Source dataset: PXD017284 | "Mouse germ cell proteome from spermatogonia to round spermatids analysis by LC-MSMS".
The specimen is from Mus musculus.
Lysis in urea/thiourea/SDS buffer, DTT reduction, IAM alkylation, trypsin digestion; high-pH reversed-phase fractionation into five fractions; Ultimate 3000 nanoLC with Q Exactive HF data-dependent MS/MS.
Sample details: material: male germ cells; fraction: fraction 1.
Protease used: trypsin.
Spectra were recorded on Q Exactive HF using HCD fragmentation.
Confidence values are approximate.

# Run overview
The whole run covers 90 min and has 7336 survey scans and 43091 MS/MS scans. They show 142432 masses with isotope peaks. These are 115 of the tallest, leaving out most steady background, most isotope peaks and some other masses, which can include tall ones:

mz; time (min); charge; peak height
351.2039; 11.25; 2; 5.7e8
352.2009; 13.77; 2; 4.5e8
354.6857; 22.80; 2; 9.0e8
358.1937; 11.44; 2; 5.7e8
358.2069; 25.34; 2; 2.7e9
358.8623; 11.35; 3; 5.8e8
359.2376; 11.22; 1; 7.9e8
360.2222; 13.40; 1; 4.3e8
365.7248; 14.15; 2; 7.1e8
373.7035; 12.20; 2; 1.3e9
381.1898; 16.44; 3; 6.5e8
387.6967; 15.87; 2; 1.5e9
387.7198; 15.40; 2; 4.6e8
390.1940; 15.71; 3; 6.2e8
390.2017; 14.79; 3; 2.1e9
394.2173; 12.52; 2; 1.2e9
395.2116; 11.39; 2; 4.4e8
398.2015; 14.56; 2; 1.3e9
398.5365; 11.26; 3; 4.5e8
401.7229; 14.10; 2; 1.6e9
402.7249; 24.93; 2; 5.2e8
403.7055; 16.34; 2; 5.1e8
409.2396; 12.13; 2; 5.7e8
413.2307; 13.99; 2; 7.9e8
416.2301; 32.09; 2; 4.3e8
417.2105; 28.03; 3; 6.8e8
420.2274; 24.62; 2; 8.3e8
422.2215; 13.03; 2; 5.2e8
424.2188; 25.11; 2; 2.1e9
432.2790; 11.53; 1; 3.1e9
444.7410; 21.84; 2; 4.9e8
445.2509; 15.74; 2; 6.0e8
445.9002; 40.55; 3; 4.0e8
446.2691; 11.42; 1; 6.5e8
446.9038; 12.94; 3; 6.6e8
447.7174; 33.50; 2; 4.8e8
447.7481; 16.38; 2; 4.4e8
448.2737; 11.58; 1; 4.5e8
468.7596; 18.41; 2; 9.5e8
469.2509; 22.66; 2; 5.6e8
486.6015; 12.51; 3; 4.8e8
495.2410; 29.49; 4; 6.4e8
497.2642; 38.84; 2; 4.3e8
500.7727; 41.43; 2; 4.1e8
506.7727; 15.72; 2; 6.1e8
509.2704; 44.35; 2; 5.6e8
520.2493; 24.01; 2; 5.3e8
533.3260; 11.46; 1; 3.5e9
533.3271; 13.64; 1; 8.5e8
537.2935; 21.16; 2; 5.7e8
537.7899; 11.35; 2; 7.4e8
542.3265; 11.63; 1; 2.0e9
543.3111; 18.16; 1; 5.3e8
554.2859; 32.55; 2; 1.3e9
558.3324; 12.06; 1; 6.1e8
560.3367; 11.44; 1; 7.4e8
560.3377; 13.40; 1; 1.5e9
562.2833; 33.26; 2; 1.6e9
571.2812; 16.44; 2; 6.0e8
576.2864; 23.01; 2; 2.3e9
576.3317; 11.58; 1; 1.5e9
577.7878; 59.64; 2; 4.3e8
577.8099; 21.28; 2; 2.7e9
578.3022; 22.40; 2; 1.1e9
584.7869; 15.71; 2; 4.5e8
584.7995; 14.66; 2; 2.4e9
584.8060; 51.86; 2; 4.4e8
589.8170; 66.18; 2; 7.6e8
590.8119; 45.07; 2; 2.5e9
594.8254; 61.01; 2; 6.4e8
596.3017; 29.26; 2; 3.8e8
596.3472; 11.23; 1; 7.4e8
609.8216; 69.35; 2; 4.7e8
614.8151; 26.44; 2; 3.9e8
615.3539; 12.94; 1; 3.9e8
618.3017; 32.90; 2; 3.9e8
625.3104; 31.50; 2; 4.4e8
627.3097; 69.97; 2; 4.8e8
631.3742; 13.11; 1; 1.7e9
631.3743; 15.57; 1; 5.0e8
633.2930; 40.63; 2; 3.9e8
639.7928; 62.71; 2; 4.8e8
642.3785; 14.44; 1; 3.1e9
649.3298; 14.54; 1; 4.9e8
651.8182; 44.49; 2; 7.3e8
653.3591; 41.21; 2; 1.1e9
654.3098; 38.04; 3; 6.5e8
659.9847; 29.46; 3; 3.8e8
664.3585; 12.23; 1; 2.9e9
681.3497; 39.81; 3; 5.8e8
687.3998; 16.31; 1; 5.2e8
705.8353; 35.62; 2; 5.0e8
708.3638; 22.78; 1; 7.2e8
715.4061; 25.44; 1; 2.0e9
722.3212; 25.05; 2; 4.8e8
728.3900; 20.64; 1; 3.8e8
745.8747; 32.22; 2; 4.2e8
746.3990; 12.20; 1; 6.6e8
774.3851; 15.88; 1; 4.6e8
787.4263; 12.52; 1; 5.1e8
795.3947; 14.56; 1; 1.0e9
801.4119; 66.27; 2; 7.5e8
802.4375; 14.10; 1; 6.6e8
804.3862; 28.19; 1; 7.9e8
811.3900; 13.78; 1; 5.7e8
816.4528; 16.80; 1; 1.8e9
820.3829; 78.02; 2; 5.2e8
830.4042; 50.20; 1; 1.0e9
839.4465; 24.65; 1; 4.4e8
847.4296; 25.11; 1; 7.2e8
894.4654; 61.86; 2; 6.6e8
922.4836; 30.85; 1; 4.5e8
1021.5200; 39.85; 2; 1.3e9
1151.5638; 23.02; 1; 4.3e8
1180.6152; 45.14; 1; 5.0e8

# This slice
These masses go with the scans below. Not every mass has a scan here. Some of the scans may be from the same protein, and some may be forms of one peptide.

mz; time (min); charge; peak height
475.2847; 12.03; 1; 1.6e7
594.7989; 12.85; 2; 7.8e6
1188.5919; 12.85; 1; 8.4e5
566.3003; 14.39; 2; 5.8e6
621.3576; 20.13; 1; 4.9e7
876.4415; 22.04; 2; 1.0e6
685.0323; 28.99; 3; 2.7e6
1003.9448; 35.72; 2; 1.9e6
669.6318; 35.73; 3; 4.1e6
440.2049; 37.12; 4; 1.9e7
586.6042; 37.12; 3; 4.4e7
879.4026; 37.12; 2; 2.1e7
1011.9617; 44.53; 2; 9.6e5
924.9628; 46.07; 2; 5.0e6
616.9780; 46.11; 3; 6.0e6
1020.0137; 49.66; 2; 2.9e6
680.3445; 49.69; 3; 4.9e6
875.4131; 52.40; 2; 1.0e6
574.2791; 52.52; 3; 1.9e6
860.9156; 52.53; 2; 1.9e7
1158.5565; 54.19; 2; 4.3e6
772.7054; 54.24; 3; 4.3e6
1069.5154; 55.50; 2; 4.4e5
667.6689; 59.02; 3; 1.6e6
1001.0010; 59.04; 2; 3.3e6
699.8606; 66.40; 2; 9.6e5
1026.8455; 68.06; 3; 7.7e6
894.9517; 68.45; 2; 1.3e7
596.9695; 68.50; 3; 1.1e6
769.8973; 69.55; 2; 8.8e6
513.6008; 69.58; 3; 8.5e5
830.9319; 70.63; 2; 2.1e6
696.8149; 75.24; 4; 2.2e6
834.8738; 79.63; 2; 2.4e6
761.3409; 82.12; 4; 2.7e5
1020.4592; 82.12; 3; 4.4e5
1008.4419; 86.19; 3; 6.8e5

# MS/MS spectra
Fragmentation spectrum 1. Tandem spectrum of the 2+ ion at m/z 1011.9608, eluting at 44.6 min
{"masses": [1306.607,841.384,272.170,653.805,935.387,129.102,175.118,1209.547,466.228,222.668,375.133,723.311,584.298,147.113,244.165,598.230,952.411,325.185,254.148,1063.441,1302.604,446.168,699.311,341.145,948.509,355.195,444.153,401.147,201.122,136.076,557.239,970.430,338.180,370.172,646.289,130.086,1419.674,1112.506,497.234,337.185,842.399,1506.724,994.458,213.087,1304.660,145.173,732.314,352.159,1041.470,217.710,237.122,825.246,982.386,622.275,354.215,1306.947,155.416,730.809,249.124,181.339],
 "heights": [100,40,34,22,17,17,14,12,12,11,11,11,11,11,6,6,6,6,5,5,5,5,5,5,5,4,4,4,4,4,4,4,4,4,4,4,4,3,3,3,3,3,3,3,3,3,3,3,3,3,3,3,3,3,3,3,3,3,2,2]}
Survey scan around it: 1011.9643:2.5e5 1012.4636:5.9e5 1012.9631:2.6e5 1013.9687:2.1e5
Peak identities:
mz,ion
129.102,y1-H2O+
130.086,y1-NH3+
147.113,y1+
201.122,int. SL
213.087,int. PD
244.165,y2+
337.185,int. PPAA
341.145,int. PDQ
354.215,y3-H2O+
355.195,y3-NH3+
375.133,int. AN[Deamidated]GM
446.168,b5+
466.228,int. PPAAE
584.298,y5+
598.230,int. PC[Carbamidomethyl]PDQ
653.805,y12++
699.311,b8-H2O+
841.384,y7+
952.411,y8-H2O+
970.430,y8+
1041.470,y9+
1112.506,y10+
1209.547,y11+
1306.607,y12+
1419.674,y13+
1506.724,y14+
First choice: AAN[Deamidated]GMASLPPAAEPC[Carbamidomethyl]PDQPK
Assignment confidence: probable
From: p21-activated protein kinase-interacting protein 1 (Pak1ip1, Q9DCE5)

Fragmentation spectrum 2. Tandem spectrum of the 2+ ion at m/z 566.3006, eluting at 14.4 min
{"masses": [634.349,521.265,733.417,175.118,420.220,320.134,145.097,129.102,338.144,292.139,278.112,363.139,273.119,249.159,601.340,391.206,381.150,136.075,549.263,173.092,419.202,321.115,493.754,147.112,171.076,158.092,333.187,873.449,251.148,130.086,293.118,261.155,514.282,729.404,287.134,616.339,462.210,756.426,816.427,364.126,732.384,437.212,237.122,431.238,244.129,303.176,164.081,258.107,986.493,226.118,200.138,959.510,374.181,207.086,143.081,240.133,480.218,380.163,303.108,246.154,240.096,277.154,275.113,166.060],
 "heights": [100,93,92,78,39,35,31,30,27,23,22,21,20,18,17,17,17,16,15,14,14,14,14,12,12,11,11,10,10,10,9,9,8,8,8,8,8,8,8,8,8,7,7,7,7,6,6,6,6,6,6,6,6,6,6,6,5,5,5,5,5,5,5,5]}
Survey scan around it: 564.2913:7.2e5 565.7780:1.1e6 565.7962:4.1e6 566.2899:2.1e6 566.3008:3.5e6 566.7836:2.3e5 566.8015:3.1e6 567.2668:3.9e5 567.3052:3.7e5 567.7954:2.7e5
Peak identities:
mz,ion
129.102,y1-H2O+
130.086,y1-NH3+
145.097,a2+
147.112,y1+
173.092,b2+
244.129,y2-NH3+
261.155,y2+
287.134,b3+
732.384,y6+
959.510,y8+
First choice: TANLDKEVNK
Assignment confidence: probable
From: C-1-tetrahydrofolate synthase, cytoplasmic (Mthfd1, Q922D8)

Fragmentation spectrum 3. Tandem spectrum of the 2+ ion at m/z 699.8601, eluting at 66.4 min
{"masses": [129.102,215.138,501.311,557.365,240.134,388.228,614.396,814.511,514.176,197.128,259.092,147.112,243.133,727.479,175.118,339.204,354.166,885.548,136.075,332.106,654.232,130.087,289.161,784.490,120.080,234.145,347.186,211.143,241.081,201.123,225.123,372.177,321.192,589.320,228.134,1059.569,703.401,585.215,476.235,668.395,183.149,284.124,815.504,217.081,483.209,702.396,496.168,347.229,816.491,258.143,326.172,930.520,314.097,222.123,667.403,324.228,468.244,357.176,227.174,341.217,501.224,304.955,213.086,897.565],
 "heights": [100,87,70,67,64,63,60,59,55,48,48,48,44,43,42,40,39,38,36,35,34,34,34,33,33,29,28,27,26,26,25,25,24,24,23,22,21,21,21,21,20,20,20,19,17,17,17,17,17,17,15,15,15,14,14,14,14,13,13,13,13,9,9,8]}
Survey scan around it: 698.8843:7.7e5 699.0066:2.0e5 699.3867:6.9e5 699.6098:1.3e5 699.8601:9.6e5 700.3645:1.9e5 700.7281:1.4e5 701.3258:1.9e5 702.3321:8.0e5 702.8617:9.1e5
Peak identities:
mz,ion
175.118,y1+
284.124,b3+
289.161,y2+
314.097,int. TDD-H2O
332.106,int. TDD
388.228,y3+
496.168,b5-H2O+
501.311,y4+
514.176,b5+
585.215,b6+
614.396,y5+
654.232,b7-H2O+
727.479,y6+
814.511,y7+
885.548,y8+
First choice: [Gln->pyro-Glu]-QATDDASLLIVNR
Assignment confidence: secure
From: E3 ubiquitin-protein ligase BRE1A (Rnf20, Q5DTM8)

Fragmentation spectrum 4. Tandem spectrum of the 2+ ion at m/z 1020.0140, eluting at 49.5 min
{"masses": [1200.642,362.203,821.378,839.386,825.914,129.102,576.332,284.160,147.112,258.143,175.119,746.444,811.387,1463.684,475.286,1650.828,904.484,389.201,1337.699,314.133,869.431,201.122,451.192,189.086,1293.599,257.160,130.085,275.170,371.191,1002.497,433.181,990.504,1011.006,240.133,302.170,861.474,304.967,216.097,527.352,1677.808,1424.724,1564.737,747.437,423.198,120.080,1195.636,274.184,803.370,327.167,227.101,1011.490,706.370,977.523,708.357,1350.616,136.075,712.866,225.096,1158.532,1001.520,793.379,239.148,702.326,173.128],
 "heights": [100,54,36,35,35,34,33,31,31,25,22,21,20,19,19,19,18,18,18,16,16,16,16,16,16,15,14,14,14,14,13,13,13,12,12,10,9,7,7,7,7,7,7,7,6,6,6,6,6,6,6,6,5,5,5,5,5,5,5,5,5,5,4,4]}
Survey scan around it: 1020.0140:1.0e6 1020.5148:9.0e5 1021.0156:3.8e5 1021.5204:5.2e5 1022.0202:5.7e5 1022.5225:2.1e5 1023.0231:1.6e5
Peak identities:
mz,ion
129.102,y1-H2O+
130.085,y1-NH3+
147.112,y1+
173.128,int. SL-CO
189.086,b2+
201.122,int. SL
216.097,int. SQ
225.096,int. SH
227.101,int. PE
257.160,y2-H2O+
258.143,y2-NH3+
275.170,y2+
284.160,b3-H2O+
302.170,b3+
314.133,int. SPE
362.203,y3+
371.191,b4-H2O+
389.201,b4+
451.192,int. PESH
475.286,y4+
576.332,y5+
702.326,b7+
712.866,y13++
746.444,y7+
811.387,a8+
821.378,b8-H2O+
825.914,y15++
839.386,b8+
869.431,y16++
990.504,y9+
1011.006,prec-H2O++
1200.642,y11+
1293.599,b12+
1337.699,y12+
1350.616,b13+
1424.724,y13+
1463.684,b14+
1564.737,b15+
1650.828,y15+
First choice: TSLSPESHPIEDGITLSQK
Assignment confidence: secure
From: PWWP domain-containing DNA repair factor 3A (Pwwp3a, Q6DID5)

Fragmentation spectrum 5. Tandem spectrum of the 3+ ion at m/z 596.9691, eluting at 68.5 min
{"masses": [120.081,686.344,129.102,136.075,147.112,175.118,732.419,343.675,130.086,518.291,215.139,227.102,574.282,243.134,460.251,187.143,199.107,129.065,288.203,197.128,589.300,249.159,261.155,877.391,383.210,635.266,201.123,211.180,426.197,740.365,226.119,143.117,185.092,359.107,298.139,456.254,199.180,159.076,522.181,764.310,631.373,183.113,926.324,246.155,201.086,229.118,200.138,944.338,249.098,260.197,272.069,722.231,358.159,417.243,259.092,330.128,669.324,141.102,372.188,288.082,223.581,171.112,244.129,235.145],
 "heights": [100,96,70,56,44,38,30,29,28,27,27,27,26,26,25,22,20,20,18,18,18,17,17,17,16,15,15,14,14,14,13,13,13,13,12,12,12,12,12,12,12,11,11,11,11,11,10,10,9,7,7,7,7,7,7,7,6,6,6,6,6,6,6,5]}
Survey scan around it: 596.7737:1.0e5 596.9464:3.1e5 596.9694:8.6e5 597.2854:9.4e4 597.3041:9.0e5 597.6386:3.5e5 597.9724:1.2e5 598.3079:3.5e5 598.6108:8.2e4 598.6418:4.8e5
Peak identities:
mz,ion
129.102,y1-H2O+
130.086,y1-NH3+
136.075,Imm-Y
147.112,y1+
244.129,y2-NH3+
249.159,a2+
261.155,y2+
298.139,int. PEA
343.675,y6++
358.159,int. DIE
372.188,y3-NH3+
426.197,int. PEAQ
460.251,y4+
635.266,b6+
669.324,y6-NH3+
686.344,y6+
877.391,b8+
First choice: IYGADDIELLPEAQNK
Assignment confidence: probable
From: C-1-tetrahydrofolate synthase, cytoplasmic (Mthfd1, Q922D8)

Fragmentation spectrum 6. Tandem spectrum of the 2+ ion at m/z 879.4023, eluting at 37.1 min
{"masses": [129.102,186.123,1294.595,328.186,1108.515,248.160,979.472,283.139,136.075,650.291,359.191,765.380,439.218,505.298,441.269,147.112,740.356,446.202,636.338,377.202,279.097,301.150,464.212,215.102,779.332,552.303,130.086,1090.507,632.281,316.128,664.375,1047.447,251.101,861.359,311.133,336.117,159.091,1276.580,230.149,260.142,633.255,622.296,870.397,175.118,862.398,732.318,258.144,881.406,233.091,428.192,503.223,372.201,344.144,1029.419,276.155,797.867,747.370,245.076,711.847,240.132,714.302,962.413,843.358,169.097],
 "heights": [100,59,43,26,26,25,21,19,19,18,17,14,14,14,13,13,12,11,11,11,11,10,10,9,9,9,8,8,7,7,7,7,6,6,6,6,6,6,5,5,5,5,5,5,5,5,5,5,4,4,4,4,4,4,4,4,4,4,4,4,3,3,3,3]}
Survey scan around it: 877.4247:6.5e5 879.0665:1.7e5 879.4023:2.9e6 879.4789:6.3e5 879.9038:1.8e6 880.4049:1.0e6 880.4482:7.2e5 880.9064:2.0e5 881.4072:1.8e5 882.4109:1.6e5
Peak identities:
mz,ion
129.102,y1-H2O+
130.086,y1-NH3+
136.075,Imm-Y
147.112,y1+
159.091,Imm-W
186.123,int. GK
215.102,int. VD
230.149,y2-H2O+
240.132,int. KE-H2O
245.076,int. DE
248.160,y2+
251.101,a2+
258.144,int. KE
260.142,int. MK
279.097,b2+
301.150,int. DGK
316.128,int. WE
336.117,b3+
344.144,int. EVD
359.191,y3-H2O+
372.201,int. GKW
377.202,y3+
446.202,b4-H2O+
464.212,b4+
505.298,y4+
622.296,a5+
632.281,b5-H2O+
636.338,y5+
650.291,b5+
711.847,y11++
740.356,y12++
747.370,y6-H2O+
765.380,y6+
779.332,b6+
797.867,y13++
862.398,y7-H2O+
870.397,prec-H2O++
979.472,y8+
1090.507,y9-H2O+
1108.515,y9+
1276.580,y10-H2O+
1294.595,y10+
First choice: YDGKWEVDEMKETK
Assignment confidence: secure
From: Calnexin (Canx, P35564)

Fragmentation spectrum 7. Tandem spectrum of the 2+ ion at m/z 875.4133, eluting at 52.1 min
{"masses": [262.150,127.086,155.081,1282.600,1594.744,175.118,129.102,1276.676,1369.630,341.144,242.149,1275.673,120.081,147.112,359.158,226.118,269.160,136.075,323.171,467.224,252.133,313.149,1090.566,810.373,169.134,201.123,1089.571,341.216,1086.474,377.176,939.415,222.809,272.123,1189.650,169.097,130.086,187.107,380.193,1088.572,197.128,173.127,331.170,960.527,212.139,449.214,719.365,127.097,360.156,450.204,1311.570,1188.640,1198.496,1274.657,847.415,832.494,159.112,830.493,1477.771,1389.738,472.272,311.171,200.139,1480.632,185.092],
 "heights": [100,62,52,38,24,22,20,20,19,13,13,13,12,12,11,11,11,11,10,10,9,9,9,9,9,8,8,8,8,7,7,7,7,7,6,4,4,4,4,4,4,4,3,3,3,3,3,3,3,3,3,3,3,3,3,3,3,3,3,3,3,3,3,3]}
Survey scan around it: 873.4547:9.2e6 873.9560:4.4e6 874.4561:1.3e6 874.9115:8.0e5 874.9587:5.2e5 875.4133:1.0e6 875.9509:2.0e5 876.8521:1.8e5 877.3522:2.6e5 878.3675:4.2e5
Peak identities: -
First choice: not identified

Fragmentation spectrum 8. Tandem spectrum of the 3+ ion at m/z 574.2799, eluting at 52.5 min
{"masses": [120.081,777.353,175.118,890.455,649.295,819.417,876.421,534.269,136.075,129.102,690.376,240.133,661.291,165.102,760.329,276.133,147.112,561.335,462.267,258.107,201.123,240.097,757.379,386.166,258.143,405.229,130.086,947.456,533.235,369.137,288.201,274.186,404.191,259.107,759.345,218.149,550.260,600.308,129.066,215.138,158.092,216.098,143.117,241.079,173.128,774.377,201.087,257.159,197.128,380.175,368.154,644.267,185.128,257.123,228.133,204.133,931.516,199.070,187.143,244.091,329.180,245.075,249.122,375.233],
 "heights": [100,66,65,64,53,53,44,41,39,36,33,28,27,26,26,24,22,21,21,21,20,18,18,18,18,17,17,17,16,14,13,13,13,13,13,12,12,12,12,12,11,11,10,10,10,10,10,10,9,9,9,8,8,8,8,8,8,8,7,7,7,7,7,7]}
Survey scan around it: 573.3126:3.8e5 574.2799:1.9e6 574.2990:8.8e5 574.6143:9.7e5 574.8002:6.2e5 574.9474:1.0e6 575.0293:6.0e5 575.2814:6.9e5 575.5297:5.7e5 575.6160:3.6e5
Peak identities:
mz,ion
120.081,Imm-F
158.092,y1-NH3+
175.118,y1+
185.128,int. LA
216.098,int. QD-CO
228.133,int. VQ
240.097,int. QE-H2O
244.091,int. QD
245.075,int. DE
257.123,int. QQ
257.159,y2-NH3+
258.107,int. QE
259.107,b2-NH3+
274.186,y2+
276.133,b2+
368.154,int. QQE-H2O
380.175,y6-H2O++
386.166,int. QQE
404.191,b3+
405.229,y3+
533.235,b4+
534.269,y4+
644.267,b5-NH3+
649.295,y5+
661.291,b5+
759.345,y6-H2O+
760.329,y6-NH3+
774.377,b6+
777.353,y6+
876.421,y7+
947.456,y8+
First choice: FQQEQLAVQDEMVR
Assignment confidence: secure
From: MICOS complex subunit Mic25 (Chchd6, Q91VN4)

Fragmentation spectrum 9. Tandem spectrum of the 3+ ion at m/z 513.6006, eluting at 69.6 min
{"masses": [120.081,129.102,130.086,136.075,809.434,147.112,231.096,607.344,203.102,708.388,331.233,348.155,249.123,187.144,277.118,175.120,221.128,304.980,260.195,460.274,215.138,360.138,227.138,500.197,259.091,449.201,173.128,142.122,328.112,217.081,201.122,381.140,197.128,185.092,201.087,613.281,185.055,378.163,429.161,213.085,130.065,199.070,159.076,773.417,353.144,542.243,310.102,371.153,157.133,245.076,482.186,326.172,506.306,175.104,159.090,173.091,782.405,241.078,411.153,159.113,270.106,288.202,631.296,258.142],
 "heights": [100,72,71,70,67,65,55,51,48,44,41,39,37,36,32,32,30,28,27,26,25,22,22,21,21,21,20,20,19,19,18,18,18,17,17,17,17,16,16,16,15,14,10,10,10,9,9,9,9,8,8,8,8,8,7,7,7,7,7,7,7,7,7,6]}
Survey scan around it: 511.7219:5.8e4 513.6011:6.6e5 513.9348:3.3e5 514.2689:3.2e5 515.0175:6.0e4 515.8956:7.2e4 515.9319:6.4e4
Peak identities:
mz,ion
120.081,Imm-F
129.102,y1-H2O+
130.086,y1-NH3+
147.112,y1+
187.144,a2+
197.128,b2-H2O+
215.138,b2+
258.142,int. SAV
260.195,y2+
326.172,b3-H2O+
331.233,y3+
348.155,int. FEA
360.138,int. TEE
378.163,int. TFE
449.201,int. TFEA
460.274,y4+
542.243,b5-H2O+
607.344,y5+
613.281,b6-H2O+
631.296,b6+
708.388,y6+
809.434,y7+
First choice: ITEESAVTTFEALK
Assignment confidence: secure
From: E3 ubiquitin-protein ligase Rnf220 (Rnf220, Q6PDX6)

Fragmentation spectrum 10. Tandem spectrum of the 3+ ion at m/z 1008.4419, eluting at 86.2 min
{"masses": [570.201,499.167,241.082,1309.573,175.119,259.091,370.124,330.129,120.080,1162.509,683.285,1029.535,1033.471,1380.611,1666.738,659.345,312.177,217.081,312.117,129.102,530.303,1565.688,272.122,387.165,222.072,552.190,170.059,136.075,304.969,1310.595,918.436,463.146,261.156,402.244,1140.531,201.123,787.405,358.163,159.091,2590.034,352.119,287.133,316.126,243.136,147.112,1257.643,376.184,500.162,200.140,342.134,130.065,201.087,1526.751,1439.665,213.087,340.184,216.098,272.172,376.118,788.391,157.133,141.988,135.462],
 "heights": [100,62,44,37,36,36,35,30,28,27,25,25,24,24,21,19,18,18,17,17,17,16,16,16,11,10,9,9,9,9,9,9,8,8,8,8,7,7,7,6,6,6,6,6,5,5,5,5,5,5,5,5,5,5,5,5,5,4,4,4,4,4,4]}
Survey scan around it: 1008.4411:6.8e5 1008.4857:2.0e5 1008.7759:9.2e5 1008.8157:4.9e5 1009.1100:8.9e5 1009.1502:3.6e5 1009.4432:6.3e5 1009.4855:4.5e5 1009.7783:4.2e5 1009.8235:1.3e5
Peak identities:
mz,ion
120.080,Imm-F
175.119,y1+
201.087,int. EA
201.123,int. LS
213.087,a2+
217.081,int. SE
241.082,b2+
259.091,int. EE
287.133,int. TGQ
312.117,int. EEA-H2O
330.129,int. EEA
370.124,b3+
376.118,int. EMD
402.244,y3+
463.146,int. SEMD
499.167,b4+
530.303,y4+
552.190,b5-H2O+
570.201,b5+
659.345,y5+
683.285,b6+
787.405,y6+
918.436,y7+
1033.471,y8+
1162.509,y9+
1309.573,y10+
1380.611,y11+
1565.688,y13+
1666.738,y14+
First choice: [Gln->pyro-Glu]-QEEEALLSEMDVTGQAFEDMQEQNIR
Assignment confidence: secure
From: E3 ubiquitin-protein ligase BRE1A (Rnf20, Q5DTM8)

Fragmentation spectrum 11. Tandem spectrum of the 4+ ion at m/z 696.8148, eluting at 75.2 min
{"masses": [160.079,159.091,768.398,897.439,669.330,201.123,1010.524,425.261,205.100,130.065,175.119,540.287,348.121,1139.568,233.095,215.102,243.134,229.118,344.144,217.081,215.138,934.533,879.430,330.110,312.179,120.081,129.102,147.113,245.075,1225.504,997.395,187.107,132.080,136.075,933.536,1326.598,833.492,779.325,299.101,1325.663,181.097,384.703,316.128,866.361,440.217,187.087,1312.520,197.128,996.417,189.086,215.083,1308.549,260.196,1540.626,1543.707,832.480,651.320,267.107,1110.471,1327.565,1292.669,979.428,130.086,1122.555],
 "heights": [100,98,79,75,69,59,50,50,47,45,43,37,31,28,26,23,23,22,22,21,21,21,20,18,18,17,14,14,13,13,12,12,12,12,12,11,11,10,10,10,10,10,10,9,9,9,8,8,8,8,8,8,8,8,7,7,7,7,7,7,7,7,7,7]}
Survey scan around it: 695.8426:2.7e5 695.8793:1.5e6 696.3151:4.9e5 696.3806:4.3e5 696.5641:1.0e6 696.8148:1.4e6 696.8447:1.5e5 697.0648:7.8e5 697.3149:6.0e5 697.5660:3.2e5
Peak identities:
mz,ion
159.091,Imm-W
175.119,y1+
189.086,int. TD-CO
197.128,int. PV
201.123,int. LS
205.100,a2+
215.083,b2-H2O+
215.138,int. EL-CO
217.081,int. TD
229.118,int. DL
233.095,b2+
243.134,int. EL
245.075,int. ED
267.107,int. HE
312.179,y2+
316.128,int. WE
330.110,b3-H2O+
344.144,int. VED
348.121,b3+
384.703,y6++
425.261,y3+
440.217,y7-H2O++
540.287,y4+
651.320,y5-H2O+
669.330,y5+
768.398,y6+
879.430,y7-H2O+
897.439,y7+
1010.524,y8+
1139.568,y9+
1308.549,b12-H2O+
1543.707,y12+
First choice: MTDLSDNPVHESMWELEVEDLHR picked at isotope +2
Assignment confidence: secure
From: RecQ-mediated genome instability protein 2 (Rmi2, Q3UPE3)

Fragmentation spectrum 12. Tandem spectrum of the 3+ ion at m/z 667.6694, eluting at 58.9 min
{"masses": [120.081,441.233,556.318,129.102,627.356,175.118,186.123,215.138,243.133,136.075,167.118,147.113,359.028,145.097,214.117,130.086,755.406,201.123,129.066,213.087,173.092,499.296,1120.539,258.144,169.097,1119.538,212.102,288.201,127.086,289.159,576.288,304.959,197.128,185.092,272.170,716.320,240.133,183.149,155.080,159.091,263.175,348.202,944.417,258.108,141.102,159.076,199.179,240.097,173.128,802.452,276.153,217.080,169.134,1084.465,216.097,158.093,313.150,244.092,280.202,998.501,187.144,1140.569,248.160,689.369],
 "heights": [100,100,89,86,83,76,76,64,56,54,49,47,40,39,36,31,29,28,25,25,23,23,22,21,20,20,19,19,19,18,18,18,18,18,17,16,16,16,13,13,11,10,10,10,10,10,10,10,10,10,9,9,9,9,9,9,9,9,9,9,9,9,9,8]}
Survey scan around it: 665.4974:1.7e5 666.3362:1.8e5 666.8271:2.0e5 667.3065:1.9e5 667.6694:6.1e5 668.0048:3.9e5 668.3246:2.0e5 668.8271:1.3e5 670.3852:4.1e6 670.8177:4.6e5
Peak identities:
mz,ion
120.081,Imm-F
158.093,y1-NH3+
175.118,y1+
215.138,a2+
243.133,b2+
289.159,y2+
499.296,y4+
556.318,y5+
627.356,y6+
755.406,y7+
998.501,y9+
1140.569,y11+
First choice: IEFEQTLAANEQAGPINR
Assignment confidence: secure
From: E3 ubiquitin-protein ligase BRE1A (Rnf20, Q5DTM8)

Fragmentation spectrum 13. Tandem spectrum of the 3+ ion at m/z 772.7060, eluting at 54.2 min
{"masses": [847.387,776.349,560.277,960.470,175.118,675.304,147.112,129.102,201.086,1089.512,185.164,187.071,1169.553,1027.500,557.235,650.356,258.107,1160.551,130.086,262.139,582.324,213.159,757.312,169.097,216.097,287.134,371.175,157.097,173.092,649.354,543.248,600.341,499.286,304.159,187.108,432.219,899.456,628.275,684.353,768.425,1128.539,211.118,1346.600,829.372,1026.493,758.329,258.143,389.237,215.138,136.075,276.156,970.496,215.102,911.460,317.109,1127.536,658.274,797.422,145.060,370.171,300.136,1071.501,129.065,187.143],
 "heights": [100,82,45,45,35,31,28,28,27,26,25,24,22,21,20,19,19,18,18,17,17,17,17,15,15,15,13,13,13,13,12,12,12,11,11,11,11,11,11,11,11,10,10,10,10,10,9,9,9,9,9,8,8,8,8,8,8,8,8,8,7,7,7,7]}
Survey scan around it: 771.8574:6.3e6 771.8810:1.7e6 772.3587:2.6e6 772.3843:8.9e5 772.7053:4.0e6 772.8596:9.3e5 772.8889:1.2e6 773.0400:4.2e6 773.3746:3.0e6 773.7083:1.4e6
Peak identities:
mz,ion
129.065,int. AG
169.097,int. PA
173.092,int. AT
175.118,y1+
185.164,a2+
187.071,int. GE
201.086,int. EA
213.159,b2+
216.097,int. SQ
258.107,int. QE
287.134,y2-NH3+
300.136,int. PAM
304.159,y2+
371.175,int. PAMA
432.219,y3+
499.286,b5+
543.248,y4-NH3+
557.235,int. PAMAGE
560.277,y4+
582.324,b6-H2O+
658.274,y5-NH3+
675.304,y5+
768.425,b8+
776.349,y6+
829.372,y7-H2O+
847.387,y7+
899.456,b9+
960.470,y8+
970.496,b10+
1071.501,y9-H2O+
1089.512,y9+
1160.551,y10+
1346.600,y12+
First choice: VLSQATPAMAGEAELATDQQER
Assignment confidence: secure
From: Hsp70-binding protein 1 (Hspbp1, Q99P31)

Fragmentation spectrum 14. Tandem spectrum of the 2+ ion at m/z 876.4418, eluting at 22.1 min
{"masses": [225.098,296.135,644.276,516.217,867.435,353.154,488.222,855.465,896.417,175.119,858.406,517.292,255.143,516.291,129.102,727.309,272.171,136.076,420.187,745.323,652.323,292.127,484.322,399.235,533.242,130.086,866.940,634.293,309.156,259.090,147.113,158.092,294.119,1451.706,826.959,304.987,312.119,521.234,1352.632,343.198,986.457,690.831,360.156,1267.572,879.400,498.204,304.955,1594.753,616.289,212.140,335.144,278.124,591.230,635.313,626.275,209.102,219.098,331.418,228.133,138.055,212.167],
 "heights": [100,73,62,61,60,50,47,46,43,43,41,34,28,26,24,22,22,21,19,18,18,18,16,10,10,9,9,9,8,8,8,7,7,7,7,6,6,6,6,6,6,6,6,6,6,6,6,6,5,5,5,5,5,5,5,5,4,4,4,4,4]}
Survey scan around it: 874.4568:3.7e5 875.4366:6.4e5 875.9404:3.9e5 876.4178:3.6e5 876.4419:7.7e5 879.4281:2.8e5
Peak identities:
mz,ion
158.092,y1-NH3+
175.119,y1+
255.143,y2-NH3+
272.171,y2+
399.235,b3+
484.322,y4+
634.293,b12++
690.831,b13++
855.465,y8+
866.940,prec-H2O++
867.435,prec-NH3++
879.400,b8-NH3+
896.417,b8+
1267.572,b12+
1352.632,y13+
1594.753,y15+
First choice: RLEHSGTDGQGELVPR picked at isotope +1
Assignment confidence: probable
From: Centrobin (Cntrob, Q8CB62)

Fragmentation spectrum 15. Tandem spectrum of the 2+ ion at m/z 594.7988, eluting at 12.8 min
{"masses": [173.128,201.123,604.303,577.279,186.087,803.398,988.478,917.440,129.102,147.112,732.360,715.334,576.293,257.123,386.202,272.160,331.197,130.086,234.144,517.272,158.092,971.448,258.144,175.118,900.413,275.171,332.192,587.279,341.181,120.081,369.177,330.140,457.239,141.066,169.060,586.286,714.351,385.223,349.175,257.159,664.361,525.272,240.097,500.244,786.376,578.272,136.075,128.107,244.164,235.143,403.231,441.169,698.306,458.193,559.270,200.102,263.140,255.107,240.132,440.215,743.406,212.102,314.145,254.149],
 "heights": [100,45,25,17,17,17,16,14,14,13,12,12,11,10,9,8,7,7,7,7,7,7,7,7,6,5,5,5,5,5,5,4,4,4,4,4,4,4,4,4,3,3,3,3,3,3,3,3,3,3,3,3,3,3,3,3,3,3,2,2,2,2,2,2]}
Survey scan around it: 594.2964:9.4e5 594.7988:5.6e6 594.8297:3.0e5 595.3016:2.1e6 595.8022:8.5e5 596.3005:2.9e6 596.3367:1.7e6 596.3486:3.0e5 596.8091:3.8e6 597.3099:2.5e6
Peak identities:
mz,ion
129.102,y1-H2O+
130.086,y1-NH3+
147.112,y1+
158.092,int. AN-CO
173.128,a2+
186.087,int. AN
200.102,int. AQ
201.123,b2+
244.164,a3+
254.149,b3-H2O+
257.123,int. QQ
257.159,y2-H2O+
258.144,y2-NH3+
272.160,b3+
275.171,y2+
314.145,int. NAQ
330.140,int. QSN
369.177,b4-NH3+
386.202,b4+
403.231,y3+
440.215,b5-NH3+
457.239,b5+
500.244,y4-NH3+
517.272,y4+
586.286,prec-NH3++
587.279,y5-NH3+
604.303,y5+
714.351,y6-H2O+
715.334,y6-NH3+
732.360,y6+
786.376,b8+
803.398,y7+
900.413,y8-NH3+
917.440,y8+
971.448,y9-NH3+
988.478,y9+
First choice: SLANAQSNQQK
Assignment confidence: secure
From: GPN-loop GTPase 1 (Gpn1, Q8VCE2)

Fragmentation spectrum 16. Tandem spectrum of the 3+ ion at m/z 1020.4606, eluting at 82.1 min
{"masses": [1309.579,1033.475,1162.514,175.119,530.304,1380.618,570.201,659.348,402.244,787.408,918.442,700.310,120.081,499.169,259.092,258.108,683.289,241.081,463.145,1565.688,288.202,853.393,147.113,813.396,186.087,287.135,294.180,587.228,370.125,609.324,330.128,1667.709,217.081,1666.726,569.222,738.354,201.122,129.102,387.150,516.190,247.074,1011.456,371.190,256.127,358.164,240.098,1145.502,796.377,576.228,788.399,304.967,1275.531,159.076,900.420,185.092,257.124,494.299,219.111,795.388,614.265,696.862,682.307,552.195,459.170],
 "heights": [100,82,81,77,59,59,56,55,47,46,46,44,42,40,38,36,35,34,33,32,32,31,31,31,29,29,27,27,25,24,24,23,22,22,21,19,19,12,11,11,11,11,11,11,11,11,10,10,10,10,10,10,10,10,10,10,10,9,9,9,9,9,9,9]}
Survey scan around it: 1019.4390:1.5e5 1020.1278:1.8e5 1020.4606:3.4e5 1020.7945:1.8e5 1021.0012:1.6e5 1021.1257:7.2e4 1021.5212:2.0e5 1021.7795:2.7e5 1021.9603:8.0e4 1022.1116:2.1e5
Peak identities:
mz,ion
120.081,Imm-F
159.076,int. TG
175.119,y1+
186.087,int. GQ
201.122,int. LS
217.081,int. SE
219.111,int. AF
240.098,b2-H2O+
241.081,b2-NH3+
247.074,int. DM
257.124,int. GQA
258.108,b2+
259.092,int. EE
287.135,int. TGQ
288.202,y2+
330.128,int. EEA
370.125,b3-NH3+
387.150,b3+
402.244,y3+
459.170,int. EEEA
499.169,b4-NH3+
516.190,b4+
530.304,y4+
569.222,b5-H2O+
570.201,b5-NH3+
587.228,b5+
659.348,y5+
682.307,b6-H2O+
683.289,b6-NH3+
700.310,b6+
787.408,y6+
795.388,b7-H2O+
796.377,b7-NH3+
813.396,b7+
900.420,b8+
918.442,y7+
1011.456,b9-H2O+
1033.475,y8+
1162.514,y9+
1309.579,y10+
1380.618,y11+
1565.688,y13+
1666.726,y14+
First choice: QEEEALLSEM[Oxidation]DVTGQAFEDMQEQNIR picked at isotope +3
Assignment confidence: probable
From: E3 ubiquitin-protein ligase BRE1A (Rnf20, Q5DTM8)

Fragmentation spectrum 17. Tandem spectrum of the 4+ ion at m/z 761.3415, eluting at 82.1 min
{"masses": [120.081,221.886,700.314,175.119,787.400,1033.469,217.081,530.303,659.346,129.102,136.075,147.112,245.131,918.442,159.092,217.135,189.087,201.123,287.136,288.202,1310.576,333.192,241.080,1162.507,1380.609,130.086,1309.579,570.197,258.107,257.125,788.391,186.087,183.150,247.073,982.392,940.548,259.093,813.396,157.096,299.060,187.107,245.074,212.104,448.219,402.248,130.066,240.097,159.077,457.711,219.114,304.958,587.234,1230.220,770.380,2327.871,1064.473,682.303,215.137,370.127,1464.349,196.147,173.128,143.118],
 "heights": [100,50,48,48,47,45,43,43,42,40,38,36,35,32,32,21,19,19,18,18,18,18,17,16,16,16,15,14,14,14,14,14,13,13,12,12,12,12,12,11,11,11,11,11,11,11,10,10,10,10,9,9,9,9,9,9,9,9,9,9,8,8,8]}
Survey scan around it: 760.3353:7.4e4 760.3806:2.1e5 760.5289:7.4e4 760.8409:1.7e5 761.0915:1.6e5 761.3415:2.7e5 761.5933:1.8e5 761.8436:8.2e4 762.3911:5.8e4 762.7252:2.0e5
Peak identities:
mz,ion
120.081,Imm-F
159.077,int. TG
173.128,int. LS-CO
175.119,y1+
186.087,int. GQ
189.087,int. SE-CO
201.123,int. LS
217.081,int. SE
219.114,int. AF
240.097,b2-H2O+
241.080,b2-NH3+
245.074,int. ED
247.073,int. MD
257.125,int. GQA
258.107,b2+
259.093,int. EE
287.136,int. TGQ
288.202,y2+
370.127,b3-NH3+
402.248,y3+
530.303,y4+
570.197,b5-NH3+
587.234,b5+
659.346,y5+
682.303,b6-H2O+
700.314,b6+
770.380,y6-NH3+
787.400,y6+
813.396,b7+
918.442,y7+
1033.469,y8+
1162.507,y9+
1309.579,y10+
1310.576,y10+ isotope
1380.609,y11+
First choice: QEEEALLSEMDVTGQAFEDMQEQNIR picked at isotope +2
Assignment confidence: secure
From: E3 ubiquitin-protein ligase BRE1A (Rnf20, Q5DTM8)

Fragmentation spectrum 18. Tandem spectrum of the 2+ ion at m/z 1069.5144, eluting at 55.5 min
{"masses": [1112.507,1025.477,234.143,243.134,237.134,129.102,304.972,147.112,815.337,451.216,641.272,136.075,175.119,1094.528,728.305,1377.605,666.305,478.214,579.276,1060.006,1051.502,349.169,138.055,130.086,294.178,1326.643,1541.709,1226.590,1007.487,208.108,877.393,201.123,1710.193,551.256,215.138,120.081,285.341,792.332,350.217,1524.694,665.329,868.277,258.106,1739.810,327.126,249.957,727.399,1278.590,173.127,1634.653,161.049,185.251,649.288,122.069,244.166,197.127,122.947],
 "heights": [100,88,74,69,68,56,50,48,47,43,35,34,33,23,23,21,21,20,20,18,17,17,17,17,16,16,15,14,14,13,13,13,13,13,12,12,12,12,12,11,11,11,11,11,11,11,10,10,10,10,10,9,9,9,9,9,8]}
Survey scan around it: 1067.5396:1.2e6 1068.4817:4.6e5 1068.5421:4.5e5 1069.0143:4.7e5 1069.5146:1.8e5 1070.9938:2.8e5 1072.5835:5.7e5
Peak identities:
mz,ion
129.102,y1-H2O+
130.086,y1-NH3+
136.075,Imm-Y
147.112,y1+
173.127,int. IS-CO
197.127,int. TI-H2O
201.123,int. IS
208.108,b2-H2O+
215.138,int. TI
234.143,y2+
243.134,int. LE
258.106,int. EQ
349.169,y3+
451.216,b4-NH3+
478.214,y4+
579.276,b5-NH3+
641.272,y5+
665.329,b6-H2O+
666.305,b6-NH3+
728.305,y6+
815.337,y7+
1025.477,y9+
1060.006,prec-H2O++
1094.528,b10-H2O+
1112.507,y10+
1326.643,y12+
1524.694,y14-NH3+
1541.709,y14+
First choice: QPLEQSQTISPLSSYEDSK picked at isotope +1
Assignment confidence: secure
From: Zinc finger protein 148 (Znf148, Q61624)

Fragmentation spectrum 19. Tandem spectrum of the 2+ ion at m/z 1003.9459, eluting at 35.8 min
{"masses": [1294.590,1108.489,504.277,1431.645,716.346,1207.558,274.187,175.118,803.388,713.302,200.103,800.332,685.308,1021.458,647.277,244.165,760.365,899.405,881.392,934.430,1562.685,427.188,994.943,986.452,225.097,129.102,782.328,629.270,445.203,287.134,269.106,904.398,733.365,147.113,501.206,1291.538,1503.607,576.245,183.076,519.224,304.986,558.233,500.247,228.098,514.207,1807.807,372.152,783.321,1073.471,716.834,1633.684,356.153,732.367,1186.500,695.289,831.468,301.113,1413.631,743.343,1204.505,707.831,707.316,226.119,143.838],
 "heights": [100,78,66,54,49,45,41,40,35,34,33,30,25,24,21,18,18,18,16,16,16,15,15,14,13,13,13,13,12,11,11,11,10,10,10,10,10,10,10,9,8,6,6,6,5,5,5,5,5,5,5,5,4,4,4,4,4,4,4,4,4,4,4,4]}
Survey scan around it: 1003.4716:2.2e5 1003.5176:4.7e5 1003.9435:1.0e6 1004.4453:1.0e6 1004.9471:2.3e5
Peak identities:
mz,ion
175.118,y1+
183.076,b2-NH3+
200.103,b2+
225.097,int. HS
269.106,int. MH
274.187,y2+
287.134,b3+
356.153,b4-H2O+
427.188,b5-H2O+
445.203,b5+
504.277,y4+
558.233,b6-H2O+
576.245,b6+
685.308,a7+
695.289,b7-H2O+
707.316,y13-H2O++
713.302,b7+
782.328,b8-H2O+
800.332,b8+
803.388,y7+
881.392,b9-H2O+
899.405,b9+
904.398,y17++
934.430,y8+
994.943,prec-H2O++
1021.458,y9+
1073.471,b11+
1108.489,y10+
1186.500,b12-H2O+
1204.505,b12+
1207.558,y11+
1291.538,b13+
1294.590,y12+
1413.631,y13-H2O+
1431.645,y13+
1503.607,b15+
1562.685,y14+
1807.807,y17+
First choice: AQSSAMHSVSSMSPDTEVR
Assignment confidence: secure
From: Tyrosine-protein phosphatase non-receptor type 1 (Ptpn1, P35821)

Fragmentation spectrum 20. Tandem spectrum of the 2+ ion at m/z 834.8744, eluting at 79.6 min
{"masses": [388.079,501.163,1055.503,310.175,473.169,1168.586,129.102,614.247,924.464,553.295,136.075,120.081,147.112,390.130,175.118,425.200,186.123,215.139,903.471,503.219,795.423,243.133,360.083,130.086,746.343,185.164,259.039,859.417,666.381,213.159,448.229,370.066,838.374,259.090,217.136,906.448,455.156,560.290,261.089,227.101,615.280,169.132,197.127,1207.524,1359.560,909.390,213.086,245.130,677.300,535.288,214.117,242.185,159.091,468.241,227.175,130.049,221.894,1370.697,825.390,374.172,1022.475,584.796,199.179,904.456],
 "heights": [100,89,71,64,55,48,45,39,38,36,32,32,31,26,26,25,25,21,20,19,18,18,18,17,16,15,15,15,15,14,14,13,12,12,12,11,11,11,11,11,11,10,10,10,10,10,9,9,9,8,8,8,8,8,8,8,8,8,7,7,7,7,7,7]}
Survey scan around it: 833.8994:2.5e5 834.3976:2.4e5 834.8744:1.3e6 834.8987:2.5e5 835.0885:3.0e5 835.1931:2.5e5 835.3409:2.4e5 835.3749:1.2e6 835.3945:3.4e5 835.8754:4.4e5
Peak identities:
mz,ion
129.102,y1-H2O+
130.086,y1-NH3+
136.075,Imm-Y
147.112,y1+
199.179,int. IL-CO
215.139,int. EI-CO
217.136,int. LM-CO
227.175,int. IL
242.185,int. IK
243.133,int. EI
245.130,int. LM
259.039,b2+
259.090,int. EE
261.089,int. ME
310.175,y2+
360.083,a3+
370.066,b3-H2O+
374.172,int. LME
388.079,b3+
390.130,int. MEE
425.200,y3+
473.169,a4+
501.163,b4+
535.288,y4-H2O+
553.295,y4+
584.796,y9++
614.247,b5+
666.381,y5+
795.423,y6+
906.448,y7-H2O+
924.464,y7+
1055.503,y8+
1168.586,y9+
First choice: C[Pyro-carbamidomethyl]DEILMEEIKDYK
Assignment confidence: favoured
From: E3 ubiquitin-protein ligase BRE1A (Rnf20, Q5DTM8), if the peptide is right

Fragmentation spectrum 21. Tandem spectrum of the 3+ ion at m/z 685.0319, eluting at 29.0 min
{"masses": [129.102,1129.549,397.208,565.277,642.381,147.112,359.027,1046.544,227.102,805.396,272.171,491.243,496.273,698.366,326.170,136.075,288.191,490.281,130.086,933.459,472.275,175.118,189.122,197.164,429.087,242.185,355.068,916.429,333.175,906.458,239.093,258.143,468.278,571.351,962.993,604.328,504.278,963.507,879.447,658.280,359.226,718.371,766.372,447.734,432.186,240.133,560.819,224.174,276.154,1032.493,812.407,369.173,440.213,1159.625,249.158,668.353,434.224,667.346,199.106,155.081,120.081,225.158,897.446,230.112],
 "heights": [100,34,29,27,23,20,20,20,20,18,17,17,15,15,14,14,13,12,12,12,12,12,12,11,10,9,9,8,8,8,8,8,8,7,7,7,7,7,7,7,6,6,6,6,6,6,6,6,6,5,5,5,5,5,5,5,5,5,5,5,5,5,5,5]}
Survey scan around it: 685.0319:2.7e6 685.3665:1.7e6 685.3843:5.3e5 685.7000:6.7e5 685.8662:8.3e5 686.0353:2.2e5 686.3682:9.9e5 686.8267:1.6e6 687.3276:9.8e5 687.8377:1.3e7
Peak identities:
mz,ion
129.102,y1-H2O+
130.086,y1-NH3+
147.112,y1+
224.174,b2-H2O+
225.158,b2-NH3+
242.185,b2+
258.143,y2-H2O+
276.154,y2+
333.175,y3+
434.224,y4+
447.734,b7++
491.243,y5+
504.278,b8++
560.819,b9++
604.328,y6+
718.371,y7+
805.396,y8+
897.446,y16-H2O++
906.458,y16++
916.429,y9-NH3+
933.459,y9+
962.993,y17++
1046.544,y10+
1159.625,y11+
First choice: KLEEKEHLLQSNIGTGEK
Assignment confidence: secure
From: E3 ubiquitin-protein ligase BRE1A (Rnf20, Q5DTM8)

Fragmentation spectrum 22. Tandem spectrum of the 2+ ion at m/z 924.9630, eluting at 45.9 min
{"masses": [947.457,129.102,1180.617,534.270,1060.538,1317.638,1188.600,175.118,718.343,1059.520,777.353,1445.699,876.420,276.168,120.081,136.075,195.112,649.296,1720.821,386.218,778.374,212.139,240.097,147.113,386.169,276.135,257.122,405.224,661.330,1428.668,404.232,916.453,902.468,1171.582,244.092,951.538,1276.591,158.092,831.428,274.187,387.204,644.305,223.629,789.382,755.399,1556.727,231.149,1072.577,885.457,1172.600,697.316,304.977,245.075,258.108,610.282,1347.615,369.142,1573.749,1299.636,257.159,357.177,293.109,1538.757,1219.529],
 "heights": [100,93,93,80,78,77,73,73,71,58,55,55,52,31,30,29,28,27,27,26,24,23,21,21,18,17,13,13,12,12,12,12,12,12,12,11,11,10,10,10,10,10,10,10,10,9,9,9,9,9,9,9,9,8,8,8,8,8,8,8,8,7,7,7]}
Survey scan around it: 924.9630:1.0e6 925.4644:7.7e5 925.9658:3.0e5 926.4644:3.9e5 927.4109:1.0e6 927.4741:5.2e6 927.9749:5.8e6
Relative to scan 8, the neutral mass is about 128.09 Da heavier. Recurring here: that scan's y1+, y2+, y3+, y4+, y5+, y6+, y7+ and y8+. Moved by the same mass: that scan's b2+ to 404.232 (b3+ here), b4+ to 661.330 (b5+ here), b5+ to 789.382 (b6+ here), b6+ to 902.468 (b7+ here).
Peak identities:
mz,ion
120.081,Imm-F
158.092,y1-NH3+
175.118,y1+
240.097,int. QE-H2O
244.092,int. QD
245.075,int. DE
257.122,int. QQ
257.159,y2-NH3+
258.108,int. QE
274.187,y2+
276.135,int. FQ
276.168,b2+
386.218,b3-H2O+
387.204,b3-NH3+
404.232,b3+
405.224,y3+
534.270,y4+
644.305,b5-NH3+
649.296,y5+
661.330,b5+
777.353,y6+
778.374,y13-H2O++
789.382,b6+
876.420,y7+
902.468,b7+
916.453,prec-NH3++
947.457,y8+
1060.538,y9+
1072.577,b9+
1171.582,y10-NH3+
1188.600,y10+
1299.636,y11-H2O+
1317.638,y11+
1428.668,y12-NH3+
1445.699,y12+
1556.727,y13-NH3+
1573.749,y13+
1720.821,y14+
First choice: KFQQEQLAVQDEMVR
Assignment confidence: secure
From: MICOS complex subunit Mic25 (Chchd6, Q91VN4)

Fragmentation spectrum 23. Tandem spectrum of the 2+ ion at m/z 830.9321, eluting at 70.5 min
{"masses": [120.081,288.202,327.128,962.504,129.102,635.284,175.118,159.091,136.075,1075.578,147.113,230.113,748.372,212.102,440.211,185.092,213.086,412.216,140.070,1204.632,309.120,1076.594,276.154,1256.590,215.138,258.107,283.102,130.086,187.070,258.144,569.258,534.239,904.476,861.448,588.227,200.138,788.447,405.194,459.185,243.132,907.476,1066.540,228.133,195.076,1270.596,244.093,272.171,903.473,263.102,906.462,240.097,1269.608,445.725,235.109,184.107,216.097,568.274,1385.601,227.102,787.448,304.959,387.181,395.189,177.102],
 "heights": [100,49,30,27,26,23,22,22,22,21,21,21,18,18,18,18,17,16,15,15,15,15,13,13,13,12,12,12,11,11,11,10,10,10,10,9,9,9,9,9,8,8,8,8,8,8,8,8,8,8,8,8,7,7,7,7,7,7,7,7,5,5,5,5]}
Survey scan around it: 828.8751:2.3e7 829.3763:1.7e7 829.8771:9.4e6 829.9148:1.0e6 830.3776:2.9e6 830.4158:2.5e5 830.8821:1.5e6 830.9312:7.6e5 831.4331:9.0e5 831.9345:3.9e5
Peak identities:
mz,ion
129.102,y1-H2O+
130.086,y1-NH3+
147.113,y1+
212.102,b2-H2O+
213.086,b2-NH3+
230.113,b2+
258.144,y2-H2O+
276.154,y2+
327.128,b3-NH3+
387.181,y3-H2O+
405.194,y3+
440.211,b4-NH3+
534.239,y4+
568.274,b5-H2O+
569.258,b5-NH3+
635.284,y5+
748.372,y6+
861.448,y7+
962.504,y8+
1075.578,y9+
1204.632,y10+
First choice: QTNLELTLLTEEEK
Assignment confidence: secure
From: SKA complex subunit 2 (Ska2, Q9CR46)

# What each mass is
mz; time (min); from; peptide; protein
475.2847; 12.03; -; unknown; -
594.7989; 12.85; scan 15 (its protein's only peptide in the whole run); SLANAQSNQQK; Gpn1 (rests on one peptide)
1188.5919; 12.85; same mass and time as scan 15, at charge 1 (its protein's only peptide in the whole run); SLANAQSNQQK; Gpn1 (rests on one peptide)
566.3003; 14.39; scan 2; TANLDKEVNK; Mthfd1
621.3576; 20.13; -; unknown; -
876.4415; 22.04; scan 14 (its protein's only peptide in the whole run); RLEHSGTDGQGELVPR picked at isotope +1; Cntrob (rests on one peptide)
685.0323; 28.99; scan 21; KLEEKEHLLQSNIGTGEK; Rnf20
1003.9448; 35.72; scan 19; AQSSAMHSVSSMSPDTEVR; Ptpn1
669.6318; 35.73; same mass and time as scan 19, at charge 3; AQSSAMHSVSSMSPDTEVR; Ptpn1
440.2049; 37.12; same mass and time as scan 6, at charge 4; YDGKWEVDEMKETK; Canx
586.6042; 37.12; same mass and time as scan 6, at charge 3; YDGKWEVDEMKETK; Canx
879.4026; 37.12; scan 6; YDGKWEVDEMKETK; Canx
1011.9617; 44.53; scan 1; AAN[Deamidated]GMASLPPAAEPC[Carbamidomethyl]PDQPK; Pak1ip1
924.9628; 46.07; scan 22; KFQQEQLAVQDEMVR; Chchd6
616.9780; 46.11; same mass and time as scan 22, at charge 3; KFQQEQLAVQDEMVR; Chchd6
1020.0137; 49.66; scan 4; TSLSPESHPIEDGITLSQK; Pwwp3a
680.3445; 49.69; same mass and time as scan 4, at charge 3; TSLSPESHPIEDGITLSQK; Pwwp3a
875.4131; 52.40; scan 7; unknown; -
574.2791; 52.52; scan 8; FQQEQLAVQDEMVR; Chchd6
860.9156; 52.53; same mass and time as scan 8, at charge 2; FQQEQLAVQDEMVR; Chchd6
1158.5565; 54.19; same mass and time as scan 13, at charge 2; VLSQATPAMAGEAELATDQQER; Hspbp1
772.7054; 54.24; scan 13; VLSQATPAMAGEAELATDQQER; Hspbp1
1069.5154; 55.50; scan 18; QPLEQSQTISPLSSYEDSK picked at isotope +1; Znf148
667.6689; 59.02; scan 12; IEFEQTLAANEQAGPINR; Rnf20
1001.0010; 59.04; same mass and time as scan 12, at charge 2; IEFEQTLAANEQAGPINR; Rnf20
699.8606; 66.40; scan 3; [Gln->pyro-Glu]-QATDDASLLIVNR; Rnf20
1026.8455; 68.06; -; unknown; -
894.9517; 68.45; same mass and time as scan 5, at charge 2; IYGADDIELLPEAQNK; Mthfd1
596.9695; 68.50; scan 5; IYGADDIELLPEAQNK; Mthfd1
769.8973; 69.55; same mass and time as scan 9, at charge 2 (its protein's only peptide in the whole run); ITEESAVTTFEALK; Rnf220 (rests on one peptide)
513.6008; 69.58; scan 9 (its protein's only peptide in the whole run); ITEESAVTTFEALK; Rnf220 (rests on one peptide)
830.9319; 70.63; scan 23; QTNLELTLLTEEEK; Ska2
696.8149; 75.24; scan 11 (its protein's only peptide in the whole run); MTDLSDNPVHESMWELEVEDLHR picked at isotope +2; Rmi2 (rests on one peptide)
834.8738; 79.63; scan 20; C[Pyro-carbamidomethyl]DEILMEEIKDYK (uncertain); Rnf20, if the peptide is right
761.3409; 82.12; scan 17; QEEEALLSEMDVTGQAFEDMQEQNIR picked at isotope +2; Rnf20
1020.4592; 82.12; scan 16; QEEEALLSEM[Oxidation]DVTGQAFEDMQEQNIR picked at isotope +3; Rnf20
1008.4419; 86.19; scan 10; [Gln->pyro-Glu]-QEEEALLSEMDVTGQAFEDMQEQNIR; Rnf20

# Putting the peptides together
- Scans 2 and 5: 2 peptides of C-1-tetrahydrofolate synthase, cytoplasmic (Mthfd1, Q922D8). These scans cover residues 199-208 and 833-848 of its 935 residues.
- Scans 3, 10, 12, 16, 17 and 21: 4 peptides of E3 ubiquitin-protein ligase BRE1A (Rnf20, Q5DTM8). These scans cover residues 83-95, 457-474, 721-746 and 802-819 of its 973 residues. Scan 20 may belong here too.
- Scans 8 and 22: 2 peptides of MICOS complex subunit Mic25 (Chchd6, Q91VN4). These scans cover residues 127-141 of its 273 residues.